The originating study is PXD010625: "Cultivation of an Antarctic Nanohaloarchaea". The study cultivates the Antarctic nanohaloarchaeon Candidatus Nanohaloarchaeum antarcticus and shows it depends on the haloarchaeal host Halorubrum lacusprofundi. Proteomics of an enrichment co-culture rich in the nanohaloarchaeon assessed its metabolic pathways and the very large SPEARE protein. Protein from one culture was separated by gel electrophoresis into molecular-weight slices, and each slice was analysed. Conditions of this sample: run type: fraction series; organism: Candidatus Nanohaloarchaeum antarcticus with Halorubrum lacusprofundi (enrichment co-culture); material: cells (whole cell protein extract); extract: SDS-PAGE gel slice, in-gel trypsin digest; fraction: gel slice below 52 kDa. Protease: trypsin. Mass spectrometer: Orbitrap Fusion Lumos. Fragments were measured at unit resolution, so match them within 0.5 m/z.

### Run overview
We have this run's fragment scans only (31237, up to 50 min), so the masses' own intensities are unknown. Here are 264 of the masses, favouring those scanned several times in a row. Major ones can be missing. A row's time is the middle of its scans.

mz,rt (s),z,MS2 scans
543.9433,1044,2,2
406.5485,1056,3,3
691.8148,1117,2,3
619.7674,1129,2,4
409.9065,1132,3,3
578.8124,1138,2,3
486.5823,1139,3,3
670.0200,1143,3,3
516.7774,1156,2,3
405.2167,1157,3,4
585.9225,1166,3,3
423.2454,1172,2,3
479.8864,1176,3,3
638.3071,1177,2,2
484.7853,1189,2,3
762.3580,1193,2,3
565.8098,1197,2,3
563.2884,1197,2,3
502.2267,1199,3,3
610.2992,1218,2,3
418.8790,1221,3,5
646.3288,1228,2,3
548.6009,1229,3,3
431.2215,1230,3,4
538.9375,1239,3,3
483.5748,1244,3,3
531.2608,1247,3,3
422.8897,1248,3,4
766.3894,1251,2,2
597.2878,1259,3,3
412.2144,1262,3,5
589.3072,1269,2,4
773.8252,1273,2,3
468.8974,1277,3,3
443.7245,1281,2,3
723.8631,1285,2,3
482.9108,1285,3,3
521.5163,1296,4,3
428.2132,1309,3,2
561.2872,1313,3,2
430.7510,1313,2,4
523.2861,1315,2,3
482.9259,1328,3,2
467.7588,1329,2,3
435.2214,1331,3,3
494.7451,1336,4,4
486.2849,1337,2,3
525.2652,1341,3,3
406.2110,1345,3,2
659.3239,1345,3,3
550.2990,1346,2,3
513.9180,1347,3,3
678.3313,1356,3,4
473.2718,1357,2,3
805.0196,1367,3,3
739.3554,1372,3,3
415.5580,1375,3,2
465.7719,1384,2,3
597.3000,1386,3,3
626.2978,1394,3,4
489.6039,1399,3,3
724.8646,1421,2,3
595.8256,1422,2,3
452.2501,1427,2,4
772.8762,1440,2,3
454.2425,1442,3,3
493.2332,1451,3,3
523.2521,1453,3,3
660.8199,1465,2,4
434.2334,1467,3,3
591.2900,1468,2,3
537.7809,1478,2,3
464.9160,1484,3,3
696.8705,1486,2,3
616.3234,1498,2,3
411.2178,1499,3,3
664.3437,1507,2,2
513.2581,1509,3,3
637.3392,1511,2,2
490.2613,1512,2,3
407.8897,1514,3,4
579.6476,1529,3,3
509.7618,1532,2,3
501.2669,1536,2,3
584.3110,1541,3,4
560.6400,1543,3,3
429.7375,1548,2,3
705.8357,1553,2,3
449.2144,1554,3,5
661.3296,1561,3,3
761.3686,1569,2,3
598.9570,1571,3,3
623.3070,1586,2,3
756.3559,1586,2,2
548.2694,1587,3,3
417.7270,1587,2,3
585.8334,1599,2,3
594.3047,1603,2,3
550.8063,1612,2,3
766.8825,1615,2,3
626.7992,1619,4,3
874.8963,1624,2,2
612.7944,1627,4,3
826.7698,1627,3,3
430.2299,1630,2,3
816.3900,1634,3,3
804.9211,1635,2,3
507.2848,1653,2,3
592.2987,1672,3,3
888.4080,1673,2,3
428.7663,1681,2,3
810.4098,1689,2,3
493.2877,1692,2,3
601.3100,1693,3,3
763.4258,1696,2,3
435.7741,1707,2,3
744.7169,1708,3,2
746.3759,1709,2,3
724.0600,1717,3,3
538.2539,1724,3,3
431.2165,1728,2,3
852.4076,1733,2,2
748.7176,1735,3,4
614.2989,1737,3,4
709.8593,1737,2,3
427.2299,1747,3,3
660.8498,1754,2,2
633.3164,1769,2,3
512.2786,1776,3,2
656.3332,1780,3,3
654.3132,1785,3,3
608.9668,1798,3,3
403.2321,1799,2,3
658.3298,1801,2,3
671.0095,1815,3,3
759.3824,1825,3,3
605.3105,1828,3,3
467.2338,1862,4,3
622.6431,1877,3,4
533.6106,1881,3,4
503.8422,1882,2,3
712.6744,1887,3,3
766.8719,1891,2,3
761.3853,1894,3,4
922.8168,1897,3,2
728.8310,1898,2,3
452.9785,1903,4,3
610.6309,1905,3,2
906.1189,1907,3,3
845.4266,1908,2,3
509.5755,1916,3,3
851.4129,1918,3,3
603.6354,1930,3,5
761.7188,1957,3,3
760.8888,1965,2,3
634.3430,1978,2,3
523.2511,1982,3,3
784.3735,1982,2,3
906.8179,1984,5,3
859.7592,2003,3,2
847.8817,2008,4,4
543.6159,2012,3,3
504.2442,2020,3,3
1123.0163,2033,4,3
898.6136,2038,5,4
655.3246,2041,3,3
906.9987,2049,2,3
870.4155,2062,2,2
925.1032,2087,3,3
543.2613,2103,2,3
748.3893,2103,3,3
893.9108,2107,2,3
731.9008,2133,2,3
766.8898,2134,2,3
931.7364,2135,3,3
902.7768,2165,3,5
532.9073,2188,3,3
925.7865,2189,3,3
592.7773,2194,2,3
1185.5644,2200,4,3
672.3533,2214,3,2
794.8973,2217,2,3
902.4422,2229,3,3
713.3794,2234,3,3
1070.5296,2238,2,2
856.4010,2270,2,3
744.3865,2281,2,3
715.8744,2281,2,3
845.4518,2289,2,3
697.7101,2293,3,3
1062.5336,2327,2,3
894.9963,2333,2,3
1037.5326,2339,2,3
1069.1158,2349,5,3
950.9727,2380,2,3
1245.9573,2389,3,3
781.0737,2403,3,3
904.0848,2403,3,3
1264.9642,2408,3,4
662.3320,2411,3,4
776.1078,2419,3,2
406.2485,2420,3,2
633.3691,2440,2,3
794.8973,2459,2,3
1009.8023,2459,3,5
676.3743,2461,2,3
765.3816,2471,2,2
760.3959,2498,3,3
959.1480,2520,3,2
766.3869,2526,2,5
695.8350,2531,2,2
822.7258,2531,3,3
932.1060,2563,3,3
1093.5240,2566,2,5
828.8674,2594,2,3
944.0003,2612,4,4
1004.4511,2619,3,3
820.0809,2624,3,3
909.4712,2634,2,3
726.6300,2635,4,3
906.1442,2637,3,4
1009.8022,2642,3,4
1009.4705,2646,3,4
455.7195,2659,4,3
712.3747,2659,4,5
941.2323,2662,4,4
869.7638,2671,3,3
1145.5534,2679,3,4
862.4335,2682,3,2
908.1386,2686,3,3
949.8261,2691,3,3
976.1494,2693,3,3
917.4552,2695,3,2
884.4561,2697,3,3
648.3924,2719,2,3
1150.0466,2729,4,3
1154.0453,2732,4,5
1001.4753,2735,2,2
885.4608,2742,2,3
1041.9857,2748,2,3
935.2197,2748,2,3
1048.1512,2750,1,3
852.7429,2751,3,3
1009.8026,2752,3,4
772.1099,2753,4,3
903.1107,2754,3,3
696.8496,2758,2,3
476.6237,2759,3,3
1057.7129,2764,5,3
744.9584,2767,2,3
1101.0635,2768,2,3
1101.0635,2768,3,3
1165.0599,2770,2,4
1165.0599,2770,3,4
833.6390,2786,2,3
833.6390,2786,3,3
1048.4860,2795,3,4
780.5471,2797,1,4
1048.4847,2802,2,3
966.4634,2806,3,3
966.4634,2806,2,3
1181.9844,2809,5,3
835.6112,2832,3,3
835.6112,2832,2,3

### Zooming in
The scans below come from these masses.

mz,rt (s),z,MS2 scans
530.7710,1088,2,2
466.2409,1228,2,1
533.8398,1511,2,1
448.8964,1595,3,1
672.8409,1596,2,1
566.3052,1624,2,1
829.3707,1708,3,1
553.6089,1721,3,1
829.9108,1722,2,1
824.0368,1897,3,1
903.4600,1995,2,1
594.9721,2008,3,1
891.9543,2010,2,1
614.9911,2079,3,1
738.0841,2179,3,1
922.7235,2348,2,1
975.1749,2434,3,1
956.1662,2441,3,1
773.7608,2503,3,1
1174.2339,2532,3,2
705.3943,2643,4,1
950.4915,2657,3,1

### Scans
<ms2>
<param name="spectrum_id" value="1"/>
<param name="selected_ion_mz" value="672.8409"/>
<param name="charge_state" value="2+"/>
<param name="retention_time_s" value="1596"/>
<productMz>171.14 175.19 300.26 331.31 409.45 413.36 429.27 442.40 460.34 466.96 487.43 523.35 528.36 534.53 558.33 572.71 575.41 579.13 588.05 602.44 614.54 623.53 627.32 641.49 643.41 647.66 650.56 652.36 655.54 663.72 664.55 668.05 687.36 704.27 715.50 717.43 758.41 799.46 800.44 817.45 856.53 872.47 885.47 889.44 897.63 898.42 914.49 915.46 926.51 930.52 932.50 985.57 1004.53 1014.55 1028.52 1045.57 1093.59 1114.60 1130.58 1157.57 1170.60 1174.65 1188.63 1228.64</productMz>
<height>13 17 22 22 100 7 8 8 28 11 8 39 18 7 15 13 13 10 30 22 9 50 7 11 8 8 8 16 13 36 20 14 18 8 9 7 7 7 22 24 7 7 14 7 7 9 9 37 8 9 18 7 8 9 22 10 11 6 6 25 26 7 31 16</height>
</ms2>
First choice: VAELDLEDERR
P(correct): 0.99
What each peak is:
175.19: y(1)
331.31: y(2)
460.34: y(3)
575.41: y(4)
704.27: y(5)
817.45: y(6)
409.45: y(6)(2+)
932.50: y(7)
466.96: y(7)(2+)
1045.57: y(8)
523.35: y(8)(2+)
1174.65: y(9)
588.05: y(9)(2+)
623.53: y(10)(2+)
171.14: b(2)
300.26: b(3)
413.36: b(4)
528.36: b(5)
641.49: b(6)
885.47: b(8)
1014.55: b(9)
1170.60: b(10)
442.40: y(3)-H2O
558.33: y(4)-NH3
687.36: y(5)-NH3
799.46: y(6)-H2O
800.44: y(6)-NH3
914.49: y(7)-H2O
915.46: y(7)-NH3
1028.52: y(8)-NH3
1157.57: y(9)-NH3
1228.64: y(10)-NH3
614.54: y(10)-H2O(2+)
663.72: p-H2O(2+)

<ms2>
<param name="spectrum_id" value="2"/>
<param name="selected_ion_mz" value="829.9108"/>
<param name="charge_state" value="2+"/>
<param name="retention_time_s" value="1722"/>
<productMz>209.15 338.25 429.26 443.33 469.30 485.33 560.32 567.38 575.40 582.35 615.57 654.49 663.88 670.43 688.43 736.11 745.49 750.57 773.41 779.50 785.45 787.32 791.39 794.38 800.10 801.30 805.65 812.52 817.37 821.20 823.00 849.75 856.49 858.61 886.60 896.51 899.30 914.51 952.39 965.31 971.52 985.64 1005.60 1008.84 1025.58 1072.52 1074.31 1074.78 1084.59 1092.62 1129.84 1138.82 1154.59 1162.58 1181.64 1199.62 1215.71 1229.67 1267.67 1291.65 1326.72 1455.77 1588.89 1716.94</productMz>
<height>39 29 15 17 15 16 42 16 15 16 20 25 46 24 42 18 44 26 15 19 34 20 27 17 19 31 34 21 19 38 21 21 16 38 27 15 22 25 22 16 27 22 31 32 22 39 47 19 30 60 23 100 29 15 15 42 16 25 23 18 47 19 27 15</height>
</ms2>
First choice: STGSPHSFLGIDQQGK
P(correct): 0.99
What each peak is:
575.40: y(5)
688.43: y(6)
745.49: y(7)
858.61: y(8)
1005.60: y(9)
1092.62: y(10)
1229.67: y(11)
615.57: y(11)(2+)
1326.72: y(12)
663.88: y(12)(2+)
736.11: y(14)(2+)
567.38: b(6)
801.30: b(8)
914.51: b(9)
971.52: b(10)
1084.59: b(11)
1199.62: b(12)
1455.77: b(14)
443.33: y(4)-NH3
670.43: y(6)-H2O
896.51: b(9)-H2O
1181.64: b(12)-H2O
773.41: a(8)
821.20: p-H2O(2+)

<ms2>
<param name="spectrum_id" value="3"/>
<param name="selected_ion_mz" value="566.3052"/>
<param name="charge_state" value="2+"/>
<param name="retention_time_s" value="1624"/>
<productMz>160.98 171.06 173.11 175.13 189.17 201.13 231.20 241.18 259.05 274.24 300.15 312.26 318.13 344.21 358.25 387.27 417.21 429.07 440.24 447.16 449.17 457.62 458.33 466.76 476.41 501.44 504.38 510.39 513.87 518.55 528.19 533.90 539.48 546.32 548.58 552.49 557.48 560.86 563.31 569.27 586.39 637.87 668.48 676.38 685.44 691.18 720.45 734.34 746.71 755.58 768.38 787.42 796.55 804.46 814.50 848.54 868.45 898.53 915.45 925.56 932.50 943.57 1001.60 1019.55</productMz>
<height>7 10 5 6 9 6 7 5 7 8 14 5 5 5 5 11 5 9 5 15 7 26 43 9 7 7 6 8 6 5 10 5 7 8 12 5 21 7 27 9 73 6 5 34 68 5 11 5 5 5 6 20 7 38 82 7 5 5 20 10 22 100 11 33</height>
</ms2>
First choice: STEEVQAIVR
P(correct): 0.99
What each peak is:
175.13: y(1)
274.24: y(2)
387.27: y(3)
458.33: y(4)
586.39: y(5)
685.44: y(6)
814.50: y(7)
943.57: y(8)
189.17: b(2)
318.13: b(3)
447.16: b(4)
546.32: b(5)
440.24: y(4)-H2O
569.27: y(5)-NH3
668.48: y(6)-NH3
796.55: y(7)-H2O
925.56: y(8)-H2O
171.06: b(2)-H2O
300.15: b(3)-H2O
429.07: b(4)-H2O
528.19: b(5)-H2O
557.48: p-H2O(2+)

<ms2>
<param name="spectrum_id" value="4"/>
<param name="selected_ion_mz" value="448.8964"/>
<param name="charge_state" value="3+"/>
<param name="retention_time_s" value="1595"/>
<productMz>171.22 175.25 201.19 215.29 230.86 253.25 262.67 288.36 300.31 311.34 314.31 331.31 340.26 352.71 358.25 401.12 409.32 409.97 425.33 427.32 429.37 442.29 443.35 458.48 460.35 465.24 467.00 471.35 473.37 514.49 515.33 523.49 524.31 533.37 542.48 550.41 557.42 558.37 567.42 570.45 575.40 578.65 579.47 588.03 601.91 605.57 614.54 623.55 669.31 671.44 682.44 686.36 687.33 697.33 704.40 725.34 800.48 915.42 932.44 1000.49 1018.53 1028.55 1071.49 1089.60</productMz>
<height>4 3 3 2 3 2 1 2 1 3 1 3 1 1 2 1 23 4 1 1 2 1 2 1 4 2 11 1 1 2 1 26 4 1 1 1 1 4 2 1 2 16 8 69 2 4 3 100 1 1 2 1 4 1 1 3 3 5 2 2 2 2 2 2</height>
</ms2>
The same neutral mass as scan 1, in a different charge state and at about the same time. Shared peaks include that scan's y(1), y(2), y(3), y(6)(2+), y(7)(2+), y(8)(2+), y(9)(2+) and y(10)(2+).
First choice: VAELDLEDERR
P(correct): 0.99
What each peak is:
175.25: y(1)
331.31: y(2)
460.35: y(3)
230.86: y(3)(2+)
409.32: y(6)(2+)
467.00: y(7)(2+)
523.49: y(8)(2+)
588.03: y(9)(2+)
623.55: y(10)(2+)
171.22: b(2)
558.37: y(4)-NH3
687.33: y(5)-NH3
800.48: y(6)-NH3
915.42: y(7)-NH3
1028.55: y(8)-NH3
578.65: y(9)-H2O(2+)
614.54: y(10)-H2O(2+)

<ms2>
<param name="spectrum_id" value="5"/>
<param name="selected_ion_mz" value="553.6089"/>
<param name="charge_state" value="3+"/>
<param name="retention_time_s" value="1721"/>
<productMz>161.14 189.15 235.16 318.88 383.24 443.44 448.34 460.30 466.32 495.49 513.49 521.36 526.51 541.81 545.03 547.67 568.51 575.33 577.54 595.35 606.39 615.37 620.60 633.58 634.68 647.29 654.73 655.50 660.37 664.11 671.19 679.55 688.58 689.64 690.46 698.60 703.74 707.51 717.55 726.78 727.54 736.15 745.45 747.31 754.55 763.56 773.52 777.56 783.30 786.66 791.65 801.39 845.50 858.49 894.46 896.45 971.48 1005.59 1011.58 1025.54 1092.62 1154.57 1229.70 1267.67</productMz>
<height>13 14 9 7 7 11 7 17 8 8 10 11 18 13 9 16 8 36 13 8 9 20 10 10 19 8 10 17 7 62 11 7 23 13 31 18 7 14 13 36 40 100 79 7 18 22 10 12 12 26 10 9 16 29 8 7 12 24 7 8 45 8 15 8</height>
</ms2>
The same neutral mass as scan 2, at another charge and at about the same time. The peaks in common include that scan's y(7), y(8), y(9), y(10), y(11), y(11)(2+), y(12)(2+) and y(14)(2+).
First choice: STGSPHSFLGIDQQGK
P(correct): 0.99
What each peak is:
460.30: y(4)
575.33: y(5)
745.45: y(7)
858.49: y(8)
1005.59: y(9)
1092.62: y(10)
1229.70: y(11)
615.37: y(11)(2+)
664.11: y(12)(2+)
707.51: y(13)(2+)
736.15: y(14)(2+)
786.66: y(15)(2+)
189.15: b(2)
801.39: b(8)
971.48: b(10)
606.39: y(11)-H2O(2+)
698.60: y(13)-H2O(2+)
777.56: y(15)-H2O(2+)
896.45: b(9)-H2O
161.14: a(2)
547.67: p-H2O(3+)

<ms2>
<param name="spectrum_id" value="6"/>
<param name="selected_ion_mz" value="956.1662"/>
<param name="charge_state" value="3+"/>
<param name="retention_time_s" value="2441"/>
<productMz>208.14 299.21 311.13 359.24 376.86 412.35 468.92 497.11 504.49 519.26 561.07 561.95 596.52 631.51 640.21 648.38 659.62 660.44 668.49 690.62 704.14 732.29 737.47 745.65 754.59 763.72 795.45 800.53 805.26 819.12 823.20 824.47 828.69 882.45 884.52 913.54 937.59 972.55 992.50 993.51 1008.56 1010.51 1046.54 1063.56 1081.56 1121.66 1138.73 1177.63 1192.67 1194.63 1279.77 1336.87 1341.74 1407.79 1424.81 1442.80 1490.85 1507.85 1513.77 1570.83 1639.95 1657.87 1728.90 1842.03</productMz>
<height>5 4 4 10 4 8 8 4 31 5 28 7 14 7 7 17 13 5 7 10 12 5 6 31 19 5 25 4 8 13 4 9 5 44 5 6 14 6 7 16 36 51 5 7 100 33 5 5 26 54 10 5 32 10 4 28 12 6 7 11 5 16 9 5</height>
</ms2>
First choice: QPPVNPHALALASGATFIAQSFSSDALR
P(correct): 0.99
What each peak is:
359.24: y(3)
648.38: y(6)
795.45: y(7)
882.45: y(8)
1010.51: y(9)
1081.56: y(10)
1194.63: y(11)
1341.74: y(12)
1442.80: y(13)
1513.77: y(14)
1570.83: y(15)
1657.87: y(16)
1728.90: y(17)
1842.03: y(18)
745.65: y(22)(3+)
1138.73: b(11)
1424.81: b(15)
763.72: b(16)(2+)
992.50: y(9)-H2O
1063.56: y(10)-H2O
1177.63: y(11)-NH3
208.14: b(2)-H2O
519.26: b(5)-NH3
824.47: b(8)-NH3
412.35: b(8)-H2O(2+)
937.59: b(9)-NH3
468.92: b(9)-H2O(2+)
1008.56: b(10)-NH3
504.49: b(10)-H2O(2+)
1121.66: b(11)-NH3
561.07: b(11)-H2O(2+)
1192.67: b(12)-NH3
596.52: b(12)-H2O(2+)
1279.77: b(13)-NH3
668.49: b(14)-H2O(2+)
1407.79: b(15)-NH3
704.14: b(15)-H2O(2+)
1507.85: b(16)-H2O
754.59: b(16)-H2O(2+)
884.52: b(18)-H2O(2+)
993.51: y(9)-NH3 or b(20)(2+)

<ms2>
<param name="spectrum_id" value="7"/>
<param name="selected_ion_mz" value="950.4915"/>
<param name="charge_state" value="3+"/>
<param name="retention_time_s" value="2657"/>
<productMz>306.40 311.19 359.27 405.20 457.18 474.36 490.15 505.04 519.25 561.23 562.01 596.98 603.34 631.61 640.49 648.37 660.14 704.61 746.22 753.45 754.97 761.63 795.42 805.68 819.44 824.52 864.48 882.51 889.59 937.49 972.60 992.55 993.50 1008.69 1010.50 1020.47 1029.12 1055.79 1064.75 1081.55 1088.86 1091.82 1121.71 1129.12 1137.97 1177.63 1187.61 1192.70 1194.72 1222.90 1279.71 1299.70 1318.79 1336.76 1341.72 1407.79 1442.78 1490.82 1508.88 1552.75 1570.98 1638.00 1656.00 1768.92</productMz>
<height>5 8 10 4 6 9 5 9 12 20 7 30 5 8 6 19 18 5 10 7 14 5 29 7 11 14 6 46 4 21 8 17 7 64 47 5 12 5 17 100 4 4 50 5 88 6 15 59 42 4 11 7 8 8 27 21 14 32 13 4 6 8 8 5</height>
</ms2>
Against scan 6, this peptide measures about 17.02 Da lighter. Recurring here: scan 6's y(7), y(8), y(9), y(10), y(11), y(12), y(13) and y(15). Moved by the same mass, divided by the ion's charge: scan 6's b(11) to 1121.71, b(15) to 1407.79, b(16)(2+) to 754.97.
First choice: [-17.0265]-QPPVNPHALALASGATFIAQSFSSDALR
P(correct): 0.99
What each peak is:
359.27: y(3)
474.36: y(4)
648.37: y(6)
795.42: y(7)
882.51: y(8)
1010.50: y(9)
1081.55: y(10)
1194.72: y(11)
1341.72: y(12)
1442.78: y(13)
1570.98: y(15)
405.20: b(4)
519.25: b(5)
753.45: b(7)
824.52: b(8)
937.49: b(9)
1008.69: b(10)
505.04: b(10)(2+)
1121.71: b(11)
1192.70: b(12)
596.98: b(12)(2+)
1279.71: b(13)
640.49: b(13)(2+)
1336.76: b(14)
1407.79: b(15)
704.61: b(15)(2+)
1508.88: b(16)
754.97: b(16)(2+)
1656.00: b(17)
1768.92: b(18)
864.48: y(8)-H2O
992.55: y(9)-H2O
1177.63: y(11)-NH3
1552.75: y(15)-H2O
631.61: b(13)-H2O(2+)
1318.79: b(14)-H2O
660.14: b(14)-H2O(2+)
1490.82: b(16)-H2O
819.44: b(17)-H2O(2+)
561.23: y(5) or b(11)(2+)

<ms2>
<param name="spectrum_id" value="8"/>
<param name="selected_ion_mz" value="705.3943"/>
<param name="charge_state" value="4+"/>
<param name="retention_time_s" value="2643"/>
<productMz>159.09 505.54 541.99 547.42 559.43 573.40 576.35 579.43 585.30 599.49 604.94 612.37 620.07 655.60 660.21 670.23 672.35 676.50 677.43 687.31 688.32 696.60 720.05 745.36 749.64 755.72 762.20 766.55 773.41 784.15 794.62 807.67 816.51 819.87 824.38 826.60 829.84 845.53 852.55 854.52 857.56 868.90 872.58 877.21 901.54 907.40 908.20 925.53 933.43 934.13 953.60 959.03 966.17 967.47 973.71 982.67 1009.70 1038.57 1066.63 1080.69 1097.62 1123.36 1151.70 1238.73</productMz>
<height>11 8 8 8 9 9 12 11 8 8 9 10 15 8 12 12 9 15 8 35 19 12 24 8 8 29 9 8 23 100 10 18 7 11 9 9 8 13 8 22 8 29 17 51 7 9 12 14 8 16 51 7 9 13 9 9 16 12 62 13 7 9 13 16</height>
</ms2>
First choice: VDAIGRELVLWGASLSAAHVLTLAAER
P(correct): 0.99
What each peak is:
559.43: y(5)
773.41: y(7)
872.58: y(8)
1009.70: y(9)
505.54: y(9)(2+)
1080.69: y(10)
1151.70: y(11)
576.35: y(11)(2+)
1238.73: y(12)
620.07: y(12)(2+)
676.50: y(13)(2+)
720.05: y(14)(2+)
755.72: y(15)(2+)
784.15: y(16)(2+)
877.21: y(17)(2+)
585.30: y(17)(3+)
933.43: y(18)(2+)
807.67: y(23)(3+)
845.53: y(24)(3+)
907.40: y(26)(3+)
612.37: b(6)
854.52: b(8)
953.60: b(9)
1066.63: b(10)
655.60: b(12)(2+)
159.09: immonium W

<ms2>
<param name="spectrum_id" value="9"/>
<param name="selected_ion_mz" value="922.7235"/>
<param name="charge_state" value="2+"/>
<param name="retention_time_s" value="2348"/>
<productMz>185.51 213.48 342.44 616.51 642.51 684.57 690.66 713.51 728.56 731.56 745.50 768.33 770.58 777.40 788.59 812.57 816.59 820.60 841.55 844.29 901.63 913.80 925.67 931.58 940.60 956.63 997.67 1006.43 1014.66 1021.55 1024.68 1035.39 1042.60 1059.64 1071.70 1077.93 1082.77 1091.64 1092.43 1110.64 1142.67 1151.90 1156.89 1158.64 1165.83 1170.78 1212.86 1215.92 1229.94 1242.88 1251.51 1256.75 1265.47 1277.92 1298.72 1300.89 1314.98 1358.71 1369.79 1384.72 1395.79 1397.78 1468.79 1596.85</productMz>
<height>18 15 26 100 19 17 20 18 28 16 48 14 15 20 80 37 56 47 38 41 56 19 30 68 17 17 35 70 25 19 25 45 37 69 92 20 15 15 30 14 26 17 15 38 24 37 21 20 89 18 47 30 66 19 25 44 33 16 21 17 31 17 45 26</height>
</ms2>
First choice: no reliable match

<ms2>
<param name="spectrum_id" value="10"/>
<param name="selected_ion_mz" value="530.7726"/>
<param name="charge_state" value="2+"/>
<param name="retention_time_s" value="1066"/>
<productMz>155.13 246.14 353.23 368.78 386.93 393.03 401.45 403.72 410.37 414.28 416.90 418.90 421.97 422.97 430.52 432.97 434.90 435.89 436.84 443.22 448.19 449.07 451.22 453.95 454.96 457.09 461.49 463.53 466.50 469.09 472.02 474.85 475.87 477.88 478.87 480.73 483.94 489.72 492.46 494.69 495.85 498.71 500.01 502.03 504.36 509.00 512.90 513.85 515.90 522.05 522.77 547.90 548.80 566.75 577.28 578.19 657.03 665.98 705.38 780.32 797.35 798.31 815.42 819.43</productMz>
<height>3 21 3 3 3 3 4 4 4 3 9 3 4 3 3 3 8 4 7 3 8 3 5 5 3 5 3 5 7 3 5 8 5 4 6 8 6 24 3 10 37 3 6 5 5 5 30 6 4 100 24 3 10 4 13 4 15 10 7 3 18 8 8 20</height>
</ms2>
First choice: QLNKESDAR
P(correct): 0.99
What each peak is:
246.14: y(2)
448.19: y(4)
577.28: y(5)
705.38: y(6)
819.43: y(7)
815.42: b(7)
797.35: b(7)-H2O
522.05: p-H2O(2+)
578.19: y(5)+i

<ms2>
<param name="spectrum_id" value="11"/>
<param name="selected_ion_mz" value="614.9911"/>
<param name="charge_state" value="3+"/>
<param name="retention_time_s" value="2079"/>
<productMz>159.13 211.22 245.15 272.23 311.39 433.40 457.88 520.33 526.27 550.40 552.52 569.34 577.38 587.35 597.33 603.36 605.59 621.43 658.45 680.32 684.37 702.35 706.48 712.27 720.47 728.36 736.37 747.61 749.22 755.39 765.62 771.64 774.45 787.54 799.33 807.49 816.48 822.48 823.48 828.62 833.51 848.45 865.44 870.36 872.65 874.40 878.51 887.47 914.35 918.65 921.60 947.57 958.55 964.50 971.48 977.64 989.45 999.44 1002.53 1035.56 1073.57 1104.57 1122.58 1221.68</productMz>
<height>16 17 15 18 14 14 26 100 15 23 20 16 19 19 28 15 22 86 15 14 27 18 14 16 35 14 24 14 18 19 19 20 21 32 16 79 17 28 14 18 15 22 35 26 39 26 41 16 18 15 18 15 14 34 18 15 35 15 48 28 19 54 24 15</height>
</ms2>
First choice: WLLAHDEVASVTPTFR isolated at M+1
P(correct): 0.99
What each peak is:
520.33: y(4)
720.47: y(6)
807.49: y(7)
878.51: y(8)
977.64: y(9)
828.62: y(15)(2+)
736.37: b(6)
865.44: b(7)
433.40: b(7)(2+)
964.50: b(8)
1035.56: b(9)
1122.58: b(10)
1104.57: b(10)-H2O
272.23: a(2)
311.39: b(5)(2+) or y(5)(2+)
603.36: b(5)-H2O or y(5)-H2O
621.43: b(5) or y(5)
1221.68: y(11) or b(11)
159.13: immonium W

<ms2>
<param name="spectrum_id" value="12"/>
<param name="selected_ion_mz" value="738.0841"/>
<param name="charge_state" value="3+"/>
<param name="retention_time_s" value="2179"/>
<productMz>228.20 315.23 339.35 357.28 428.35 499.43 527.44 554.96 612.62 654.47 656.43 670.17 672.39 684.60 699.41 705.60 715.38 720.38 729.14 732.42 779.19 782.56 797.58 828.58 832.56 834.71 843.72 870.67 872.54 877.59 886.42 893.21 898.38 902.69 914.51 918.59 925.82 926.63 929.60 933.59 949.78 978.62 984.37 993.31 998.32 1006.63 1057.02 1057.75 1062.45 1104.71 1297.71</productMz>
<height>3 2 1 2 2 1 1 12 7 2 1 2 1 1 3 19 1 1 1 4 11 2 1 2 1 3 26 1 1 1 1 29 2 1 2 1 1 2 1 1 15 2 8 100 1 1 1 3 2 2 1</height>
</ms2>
First choice: VKSLVEFADDIGRQPVLLGR
P(correct): 0.99
What each peak is:
654.47: y(6)
782.56: y(7)
554.96: y(10)(2+)
612.62: y(11)(2+)
705.60: y(13)(2+)
779.19: y(14)(2+)
843.72: y(15)(2+)
893.21: y(16)(2+)
949.78: y(17)(2+)
993.31: y(18)(2+)
228.20: b(2)
834.71: y(15)-H2O(2+)
984.37: y(18)-H2O(2+)
732.42: p-H2O(3+)

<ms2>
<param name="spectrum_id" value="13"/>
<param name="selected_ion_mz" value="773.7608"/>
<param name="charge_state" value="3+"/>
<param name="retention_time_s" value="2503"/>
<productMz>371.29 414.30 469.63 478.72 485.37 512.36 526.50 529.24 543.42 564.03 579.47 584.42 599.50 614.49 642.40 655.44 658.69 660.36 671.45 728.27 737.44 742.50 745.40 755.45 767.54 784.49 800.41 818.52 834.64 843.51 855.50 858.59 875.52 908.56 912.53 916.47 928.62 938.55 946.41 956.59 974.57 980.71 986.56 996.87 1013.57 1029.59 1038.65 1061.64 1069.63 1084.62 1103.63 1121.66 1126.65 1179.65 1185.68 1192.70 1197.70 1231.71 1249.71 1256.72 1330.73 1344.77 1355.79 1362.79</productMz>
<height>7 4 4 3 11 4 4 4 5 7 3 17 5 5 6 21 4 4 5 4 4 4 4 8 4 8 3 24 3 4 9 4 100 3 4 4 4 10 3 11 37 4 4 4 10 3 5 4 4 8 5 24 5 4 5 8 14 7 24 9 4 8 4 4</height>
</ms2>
First choice: WDKIAGIATLGAFVGYAVNPVR isolated at M+1
P(correct): 0.99
What each peak is:
371.29: y(3)
485.37: y(4)
584.42: y(5)
655.44: y(6)
818.52: y(7)
875.52: y(8)
974.57: y(9)
1121.66: y(10)
1192.70: y(11)
1249.71: y(12)
1362.79: y(13)
543.42: b(4)
614.49: b(5)
671.45: b(6)
784.49: b(7)
855.50: b(8)
956.59: b(9)
1069.63: b(10)
1126.65: b(11)
564.03: b(11)(2+)
1197.70: b(12)
599.50: b(12)(2+)
1344.77: b(13)
1103.63: y(10)-H2O
938.55: b(9)-H2O
1179.65: b(12)-H2O
928.62: a(9)

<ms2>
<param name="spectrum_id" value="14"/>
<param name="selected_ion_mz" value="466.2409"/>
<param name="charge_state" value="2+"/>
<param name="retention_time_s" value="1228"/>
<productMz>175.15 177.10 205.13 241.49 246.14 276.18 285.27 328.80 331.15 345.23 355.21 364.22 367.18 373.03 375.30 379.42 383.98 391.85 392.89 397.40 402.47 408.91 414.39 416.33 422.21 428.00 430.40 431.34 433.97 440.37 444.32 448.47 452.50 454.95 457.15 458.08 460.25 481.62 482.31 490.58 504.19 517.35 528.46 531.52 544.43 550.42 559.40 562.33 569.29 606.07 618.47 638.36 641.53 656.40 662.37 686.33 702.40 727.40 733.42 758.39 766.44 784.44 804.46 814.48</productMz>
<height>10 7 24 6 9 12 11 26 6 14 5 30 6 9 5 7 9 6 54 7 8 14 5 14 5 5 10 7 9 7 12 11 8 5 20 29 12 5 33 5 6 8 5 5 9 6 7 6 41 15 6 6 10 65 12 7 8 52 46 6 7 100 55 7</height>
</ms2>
First choice: FGASSHVAR
P(correct): 0.99
What each peak is:
175.15: y(1)
246.14: y(2)
345.23: y(3)
482.31: y(4)
569.29: y(5)
656.40: y(6)
328.80: y(6)(2+)
727.40: y(7)
364.22: y(7)(2+)
784.44: y(8)
392.89: y(8)(2+)
205.13: b(2)
276.18: b(3)
686.33: b(7)
638.36: y(6)-H2O
766.44: y(8)-H2O
177.10: a(2)
422.21: a(5)
285.27: y(5)(2+) or b(6)-H2O(2+)
457.15: p-H2O(2+)

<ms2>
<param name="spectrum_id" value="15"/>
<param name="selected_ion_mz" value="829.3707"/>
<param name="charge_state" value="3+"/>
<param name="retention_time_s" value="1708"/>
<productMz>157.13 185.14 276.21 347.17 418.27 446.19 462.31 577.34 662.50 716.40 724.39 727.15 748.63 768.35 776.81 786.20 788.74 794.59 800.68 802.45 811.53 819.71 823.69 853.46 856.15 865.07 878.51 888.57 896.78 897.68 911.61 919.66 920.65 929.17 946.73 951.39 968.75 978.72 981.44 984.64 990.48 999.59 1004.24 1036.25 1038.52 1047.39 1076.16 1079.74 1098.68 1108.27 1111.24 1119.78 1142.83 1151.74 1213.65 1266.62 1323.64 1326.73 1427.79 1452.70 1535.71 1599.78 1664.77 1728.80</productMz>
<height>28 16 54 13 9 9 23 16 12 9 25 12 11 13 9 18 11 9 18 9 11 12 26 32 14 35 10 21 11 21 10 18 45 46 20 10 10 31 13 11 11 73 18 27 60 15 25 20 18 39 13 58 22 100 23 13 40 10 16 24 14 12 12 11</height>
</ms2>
First choice: ALSGSDVQEM[+15.9949]EGLDGKEFDADTR
P(correct): 0.99
What each peak is:
276.21: y(2)
462.31: y(4)
577.34: y(5)
724.39: y(6)
853.46: y(7)
981.44: y(8)
1038.52: y(9)
1266.62: y(11)
1323.64: y(12)
662.50: y(12)(2+)
1452.70: y(13)
727.15: y(13)(2+)
1599.78: y(14)
800.68: y(14)(2+)
1728.80: y(15)
865.07: y(15)(2+)
929.17: y(16)(2+)
978.72: y(17)(2+)
1036.25: y(18)(2+)
1079.74: y(19)(2+)
1108.27: y(20)(2+)
1151.74: y(21)(2+)
768.35: y(21)(3+)
185.14: b(2)
856.15: y(15)-H2O(2+)
157.13: a(2) or y(1)-H2O
823.69: p-H2O(3+)

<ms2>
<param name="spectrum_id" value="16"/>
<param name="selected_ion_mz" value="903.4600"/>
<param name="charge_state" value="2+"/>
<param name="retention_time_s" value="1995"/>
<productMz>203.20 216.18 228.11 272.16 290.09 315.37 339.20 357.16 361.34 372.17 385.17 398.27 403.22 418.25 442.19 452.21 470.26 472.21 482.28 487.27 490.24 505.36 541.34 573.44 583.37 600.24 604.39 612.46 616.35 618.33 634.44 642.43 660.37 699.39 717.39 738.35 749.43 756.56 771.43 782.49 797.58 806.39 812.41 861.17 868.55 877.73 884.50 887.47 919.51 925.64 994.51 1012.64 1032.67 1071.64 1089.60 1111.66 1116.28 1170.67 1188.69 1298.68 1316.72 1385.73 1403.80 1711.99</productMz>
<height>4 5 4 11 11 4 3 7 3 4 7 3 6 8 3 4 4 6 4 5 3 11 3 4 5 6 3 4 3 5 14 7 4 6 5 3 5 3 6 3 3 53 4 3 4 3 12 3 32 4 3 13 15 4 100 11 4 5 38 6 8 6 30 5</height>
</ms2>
First choice: SDSISQVGLLGDESGTIK
P(correct): 0.99
What each peak is:
361.34: y(3)
418.25: y(4)
505.36: y(5)
634.44: y(6)
749.43: y(7)
806.39: y(8)
919.51: y(9)
1032.67: y(10)
1089.60: y(11)
1188.69: y(12)
1316.72: y(13)
1403.80: y(14)
203.20: b(2)
290.09: b(3)
403.22: b(4)
490.24: b(5)
618.33: b(6)
717.39: b(7)
887.47: b(9)
487.27: y(5)-H2O
616.35: y(6)-H2O
1071.64: y(11)-H2O
1170.67: y(12)-H2O
1298.68: y(13)-H2O
1385.73: y(14)-H2O
272.16: b(3)-H2O
385.17: b(4)-H2O
472.21: b(5)-H2O
600.24: b(6)-H2O
699.39: b(7)-H2O

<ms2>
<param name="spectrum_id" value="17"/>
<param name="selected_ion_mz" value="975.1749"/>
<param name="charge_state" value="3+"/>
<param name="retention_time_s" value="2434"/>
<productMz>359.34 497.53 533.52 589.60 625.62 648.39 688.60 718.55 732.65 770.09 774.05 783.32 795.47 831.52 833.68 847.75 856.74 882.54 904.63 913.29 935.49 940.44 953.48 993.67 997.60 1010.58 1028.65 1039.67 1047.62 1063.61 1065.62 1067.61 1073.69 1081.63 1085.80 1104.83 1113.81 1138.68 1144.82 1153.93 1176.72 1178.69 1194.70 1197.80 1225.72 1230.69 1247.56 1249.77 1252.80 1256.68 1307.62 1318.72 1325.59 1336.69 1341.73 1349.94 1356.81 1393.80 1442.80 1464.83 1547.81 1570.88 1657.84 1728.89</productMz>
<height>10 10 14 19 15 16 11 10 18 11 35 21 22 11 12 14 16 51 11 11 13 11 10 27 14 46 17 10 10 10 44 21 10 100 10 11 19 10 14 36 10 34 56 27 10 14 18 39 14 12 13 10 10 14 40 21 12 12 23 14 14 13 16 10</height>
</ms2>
Compared with scan 6, this peptide measures about 57.03 Da heavier. The peaks in common include scan 6's y(9), y(10), y(11), y(12), y(13), y(15), y(16) and y(17).
First choice: QPPVNPH[+57.0215]ALALASGATFIAQSFSSDALR
P(correct): 0.60
What each peak is:
359.34: y(3)
648.39: y(6)
795.47: y(7)
882.54: y(8)
1010.58: y(9)
1081.63: y(10)
1194.70: y(11)
1341.73: y(12)
1442.80: y(13)
1570.88: y(15)
1657.84: y(16)
1728.89: y(17)
1349.94: y(26)(2+)
1138.68: b(22)(2+)
1225.72: b(24)(2+)
1318.72: b(26)(2+)
1063.61: y(10)-H2O
1176.72: y(11)-H2O
1178.69: b(11)-NH3
1249.77: b(12)-NH3
1336.69: b(13)-NH3
1393.80: b(14)-NH3
1464.83: b(15)-NH3
732.65: b(15)-H2O(2+)
856.74: b(17)-H2O(2+) or y(17)-NH3(2+)
913.29: b(18)-H2O(2+) or y(18)-NH3(2+)
993.67: b(9)-H2O or y(9)-NH3

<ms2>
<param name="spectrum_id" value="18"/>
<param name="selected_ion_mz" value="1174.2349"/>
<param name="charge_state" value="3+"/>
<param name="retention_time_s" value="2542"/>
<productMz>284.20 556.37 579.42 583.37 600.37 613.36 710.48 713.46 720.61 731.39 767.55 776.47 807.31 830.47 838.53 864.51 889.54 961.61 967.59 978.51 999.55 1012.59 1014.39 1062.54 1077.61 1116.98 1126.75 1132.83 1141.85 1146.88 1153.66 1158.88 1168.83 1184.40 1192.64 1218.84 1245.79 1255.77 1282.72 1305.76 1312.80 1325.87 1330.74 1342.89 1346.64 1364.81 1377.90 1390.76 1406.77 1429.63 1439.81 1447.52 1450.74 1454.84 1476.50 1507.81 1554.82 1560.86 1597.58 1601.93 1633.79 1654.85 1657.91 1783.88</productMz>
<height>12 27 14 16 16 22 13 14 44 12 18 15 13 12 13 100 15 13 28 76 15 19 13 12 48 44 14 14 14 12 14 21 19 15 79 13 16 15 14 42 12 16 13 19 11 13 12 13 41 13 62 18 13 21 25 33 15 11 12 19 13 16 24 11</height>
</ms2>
First choice: STLINALTNADSEVGSYEFTTLDVNPGMLQYR isolated at M+1
P(correct): 0.99
What each peak is:
579.42: y(4)
710.48: y(5)
767.55: y(6)
864.51: y(7)
978.51: y(8)
1077.61: y(9)
1192.64: y(10)
1305.76: y(11)
1406.77: y(12)
1507.81: y(13)
1654.85: y(14)
1783.88: y(15)
600.37: b(6)
713.46: b(7)
999.55: b(10)
1330.74: b(13)
1429.63: b(14)
961.61: y(8)-NH3
284.20: b(3)-H2O
583.37: b(6)-NH3

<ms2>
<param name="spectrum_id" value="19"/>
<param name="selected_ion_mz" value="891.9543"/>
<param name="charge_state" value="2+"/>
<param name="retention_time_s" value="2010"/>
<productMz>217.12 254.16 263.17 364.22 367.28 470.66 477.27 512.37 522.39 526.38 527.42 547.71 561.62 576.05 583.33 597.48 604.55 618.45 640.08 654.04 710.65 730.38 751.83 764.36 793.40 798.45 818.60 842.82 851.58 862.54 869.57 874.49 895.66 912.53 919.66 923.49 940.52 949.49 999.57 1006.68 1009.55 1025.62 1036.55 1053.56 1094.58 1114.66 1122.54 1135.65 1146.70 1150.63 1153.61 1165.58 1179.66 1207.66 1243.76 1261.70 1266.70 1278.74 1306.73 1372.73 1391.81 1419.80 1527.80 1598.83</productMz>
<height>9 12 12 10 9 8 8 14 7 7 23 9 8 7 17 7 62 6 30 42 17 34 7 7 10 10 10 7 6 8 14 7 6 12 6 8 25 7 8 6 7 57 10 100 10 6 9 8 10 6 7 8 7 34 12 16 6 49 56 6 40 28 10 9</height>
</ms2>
First choice: IAAHEDRFLPGVLTDE
P(correct): 0.99
What each peak is:
263.17: y(2)
364.22: y(3)
477.27: y(4)
730.38: y(7)
1146.70: y(10)
1261.70: y(11)
1527.80: y(13)
764.36: y(13)(2+)
1598.83: y(14)
522.39: b(5)
793.40: b(7)
940.52: b(8)
1053.56: b(9)
527.42: b(9)(2+)
1150.63: b(10)
1207.66: b(11)
604.55: b(11)(2+)
1306.73: b(12)
654.04: b(12)(2+)
1419.80: b(13)
710.65: b(13)(2+)
818.60: b(15)(2+)
1243.76: y(11)-H2O
1372.73: y(12)-H2O
923.49: b(8)-NH3
1036.55: b(9)-NH3
912.53: a(8)
1025.62: a(9)
1179.66: a(11)
1278.74: a(12)
1391.81: a(13)

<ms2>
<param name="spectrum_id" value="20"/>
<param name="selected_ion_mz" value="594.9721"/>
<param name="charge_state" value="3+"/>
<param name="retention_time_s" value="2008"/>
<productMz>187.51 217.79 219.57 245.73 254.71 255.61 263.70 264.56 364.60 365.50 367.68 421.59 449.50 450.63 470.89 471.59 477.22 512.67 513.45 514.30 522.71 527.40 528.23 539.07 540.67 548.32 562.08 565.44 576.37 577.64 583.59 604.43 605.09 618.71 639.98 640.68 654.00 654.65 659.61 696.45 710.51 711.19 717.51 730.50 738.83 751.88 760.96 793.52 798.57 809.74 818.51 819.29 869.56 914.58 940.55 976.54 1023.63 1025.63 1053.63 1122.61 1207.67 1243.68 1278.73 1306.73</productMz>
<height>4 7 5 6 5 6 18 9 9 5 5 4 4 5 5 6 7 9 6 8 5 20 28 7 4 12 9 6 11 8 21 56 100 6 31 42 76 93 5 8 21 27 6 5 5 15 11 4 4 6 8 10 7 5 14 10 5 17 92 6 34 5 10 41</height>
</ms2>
Same neutral mass as scan 19, in a different charge state and at about the same time. Shared peaks include that scan's b(11), b(11)(2+), b(12), b(12)(2+), b(13)(2+), b(15)(2+), y(4) and y(7).
First choice: IAAHEDRFLPGVLTDE
P(correct): 0.99
What each peak is:
477.22: y(4)
576.37: y(5)
730.50: y(7)
793.52: b(7)
940.55: b(8)
470.89: b(8)(2+)
1053.63: b(9)
527.40: b(9)(2+)
1207.67: b(11)
604.43: b(11)(2+)
1306.73: b(12)
654.00: b(12)(2+)
710.51: b(13)(2+)
760.96: b(14)(2+)
818.51: b(15)(2+)
1243.68: y(11)-H2O
751.88: b(14)-H2O(2+)
1025.63: a(9)
1278.73: a(12)

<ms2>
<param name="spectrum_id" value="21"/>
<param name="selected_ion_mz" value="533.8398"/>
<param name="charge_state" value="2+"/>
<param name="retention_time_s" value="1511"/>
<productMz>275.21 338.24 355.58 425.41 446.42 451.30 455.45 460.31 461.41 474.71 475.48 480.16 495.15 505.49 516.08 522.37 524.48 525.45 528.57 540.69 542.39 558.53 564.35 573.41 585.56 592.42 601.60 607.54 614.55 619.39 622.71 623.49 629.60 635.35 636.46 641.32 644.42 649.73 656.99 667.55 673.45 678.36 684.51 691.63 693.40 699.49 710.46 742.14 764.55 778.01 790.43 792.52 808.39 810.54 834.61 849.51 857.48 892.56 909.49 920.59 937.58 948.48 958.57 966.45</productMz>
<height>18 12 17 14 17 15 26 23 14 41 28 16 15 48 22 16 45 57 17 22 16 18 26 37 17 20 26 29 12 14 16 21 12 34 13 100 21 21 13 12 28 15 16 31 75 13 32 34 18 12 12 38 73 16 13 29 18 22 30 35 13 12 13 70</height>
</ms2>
First choice: RVAVVPAVGAK
P(correct): 0.90
What each peak is:
275.21: y(3)
542.39: y(6)
641.32: y(7)
693.40: b(7)
792.52: b(8)
849.51: b(9)
920.59: b(10)
892.56: a(10) or y(10)-H2O
524.48: p-H2O(2+)

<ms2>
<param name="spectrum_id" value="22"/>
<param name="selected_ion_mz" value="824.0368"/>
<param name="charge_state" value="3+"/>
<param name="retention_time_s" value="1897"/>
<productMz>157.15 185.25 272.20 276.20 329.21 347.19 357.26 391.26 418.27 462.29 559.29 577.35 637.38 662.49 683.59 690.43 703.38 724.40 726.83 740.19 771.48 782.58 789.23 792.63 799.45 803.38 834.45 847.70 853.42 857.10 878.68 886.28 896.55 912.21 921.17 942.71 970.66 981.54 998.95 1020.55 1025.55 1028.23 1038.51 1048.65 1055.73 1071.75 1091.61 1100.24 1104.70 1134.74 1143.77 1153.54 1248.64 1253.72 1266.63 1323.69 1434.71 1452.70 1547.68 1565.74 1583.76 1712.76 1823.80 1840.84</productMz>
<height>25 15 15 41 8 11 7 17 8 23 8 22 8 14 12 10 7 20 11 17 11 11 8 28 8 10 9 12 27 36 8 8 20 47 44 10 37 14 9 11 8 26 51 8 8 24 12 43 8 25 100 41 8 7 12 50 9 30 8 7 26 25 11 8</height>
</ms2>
Relative to scan 15, the neutral mass is about 16.00 Da lighter. Shared peaks include that scan's y(7), y(8), y(9), y(11), y(12), y(12)(2+), y(13) and y(13)(2+). Shifted by that mass, divided by the ion's charge: scan 15's y(14) to 1583.76, y(14)(2+) to 792.63, y(15) to 1712.76, y(15)(2+) to 857.10, y(16)(2+) to 921.17.
First choice: ALSGSDVQEMEGLDGKEFDADTR
P(correct): 0.99
What each peak is:
276.20: y(2)
391.26: y(3)
462.29: y(4)
577.35: y(5)
724.40: y(6)
853.42: y(7)
981.54: y(8)
1038.51: y(9)
1153.54: y(10)
1266.63: y(11)
1323.69: y(12)
662.49: y(12)(2+)
1452.70: y(13)
726.83: y(13)(2+)
1583.76: y(14)
792.63: y(14)(2+)
1712.76: y(15)
857.10: y(15)(2+)
1840.84: y(16)
921.17: y(16)(2+)
970.66: y(17)(2+)
1028.23: y(18)(2+)
1071.75: y(19)(2+)
1100.24: y(20)(2+)
1143.77: y(21)(2+)
185.25: b(2)
272.20: b(3)
329.21: b(4)
559.29: y(5)-H2O
1020.55: y(9)-H2O
1248.64: y(11)-H2O
1434.71: y(13)-H2O
1565.74: y(14)-H2O
1823.80: y(16)-NH3
1134.74: y(21)-H2O(2+)
157.15: a(2) or y(1)-H2O

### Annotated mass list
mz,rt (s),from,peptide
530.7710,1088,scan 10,QLNKESDAR
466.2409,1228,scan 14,FGASSHVAR
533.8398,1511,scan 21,RVAVVPAVGAK
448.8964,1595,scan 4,VAELDLEDERR
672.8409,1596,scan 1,VAELDLEDERR
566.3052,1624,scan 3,STEEVQAIVR
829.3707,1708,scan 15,ALSGSDVQEM[+15.9949]EGLDGKEFDADTR
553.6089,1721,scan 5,STGSPHSFLGIDQQGK
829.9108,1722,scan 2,STGSPHSFLGIDQQGK
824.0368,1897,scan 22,ALSGSDVQEMEGLDGKEFDADTR
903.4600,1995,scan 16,SDSISQVGLLGDESGTIK
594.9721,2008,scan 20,IAAHEDRFLPGVLTDE
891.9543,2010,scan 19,IAAHEDRFLPGVLTDE
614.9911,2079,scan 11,WLLAHDEVASVTPTFR isolated at M+1
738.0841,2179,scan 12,VKSLVEFADDIGRQPVLLGR
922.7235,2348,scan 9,no label
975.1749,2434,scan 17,QPPVNPH[+57.0215]ALALASGATFIAQSFSSDALR (uncertain)
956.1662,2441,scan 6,QPPVNPHALALASGATFIAQSFSSDALR
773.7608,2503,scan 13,WDKIAGIATLGAFVGYAVNPVR isolated at M+1
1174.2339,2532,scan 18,STLINALTNADSEVGSYEFTTLDVNPGMLQYR isolated at M+1
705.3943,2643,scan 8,VDAIGRELVLWGASLSAAHVLTLAAER
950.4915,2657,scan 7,[-17.0265]-QPPVNPHALALASGATFIAQSFSSDALR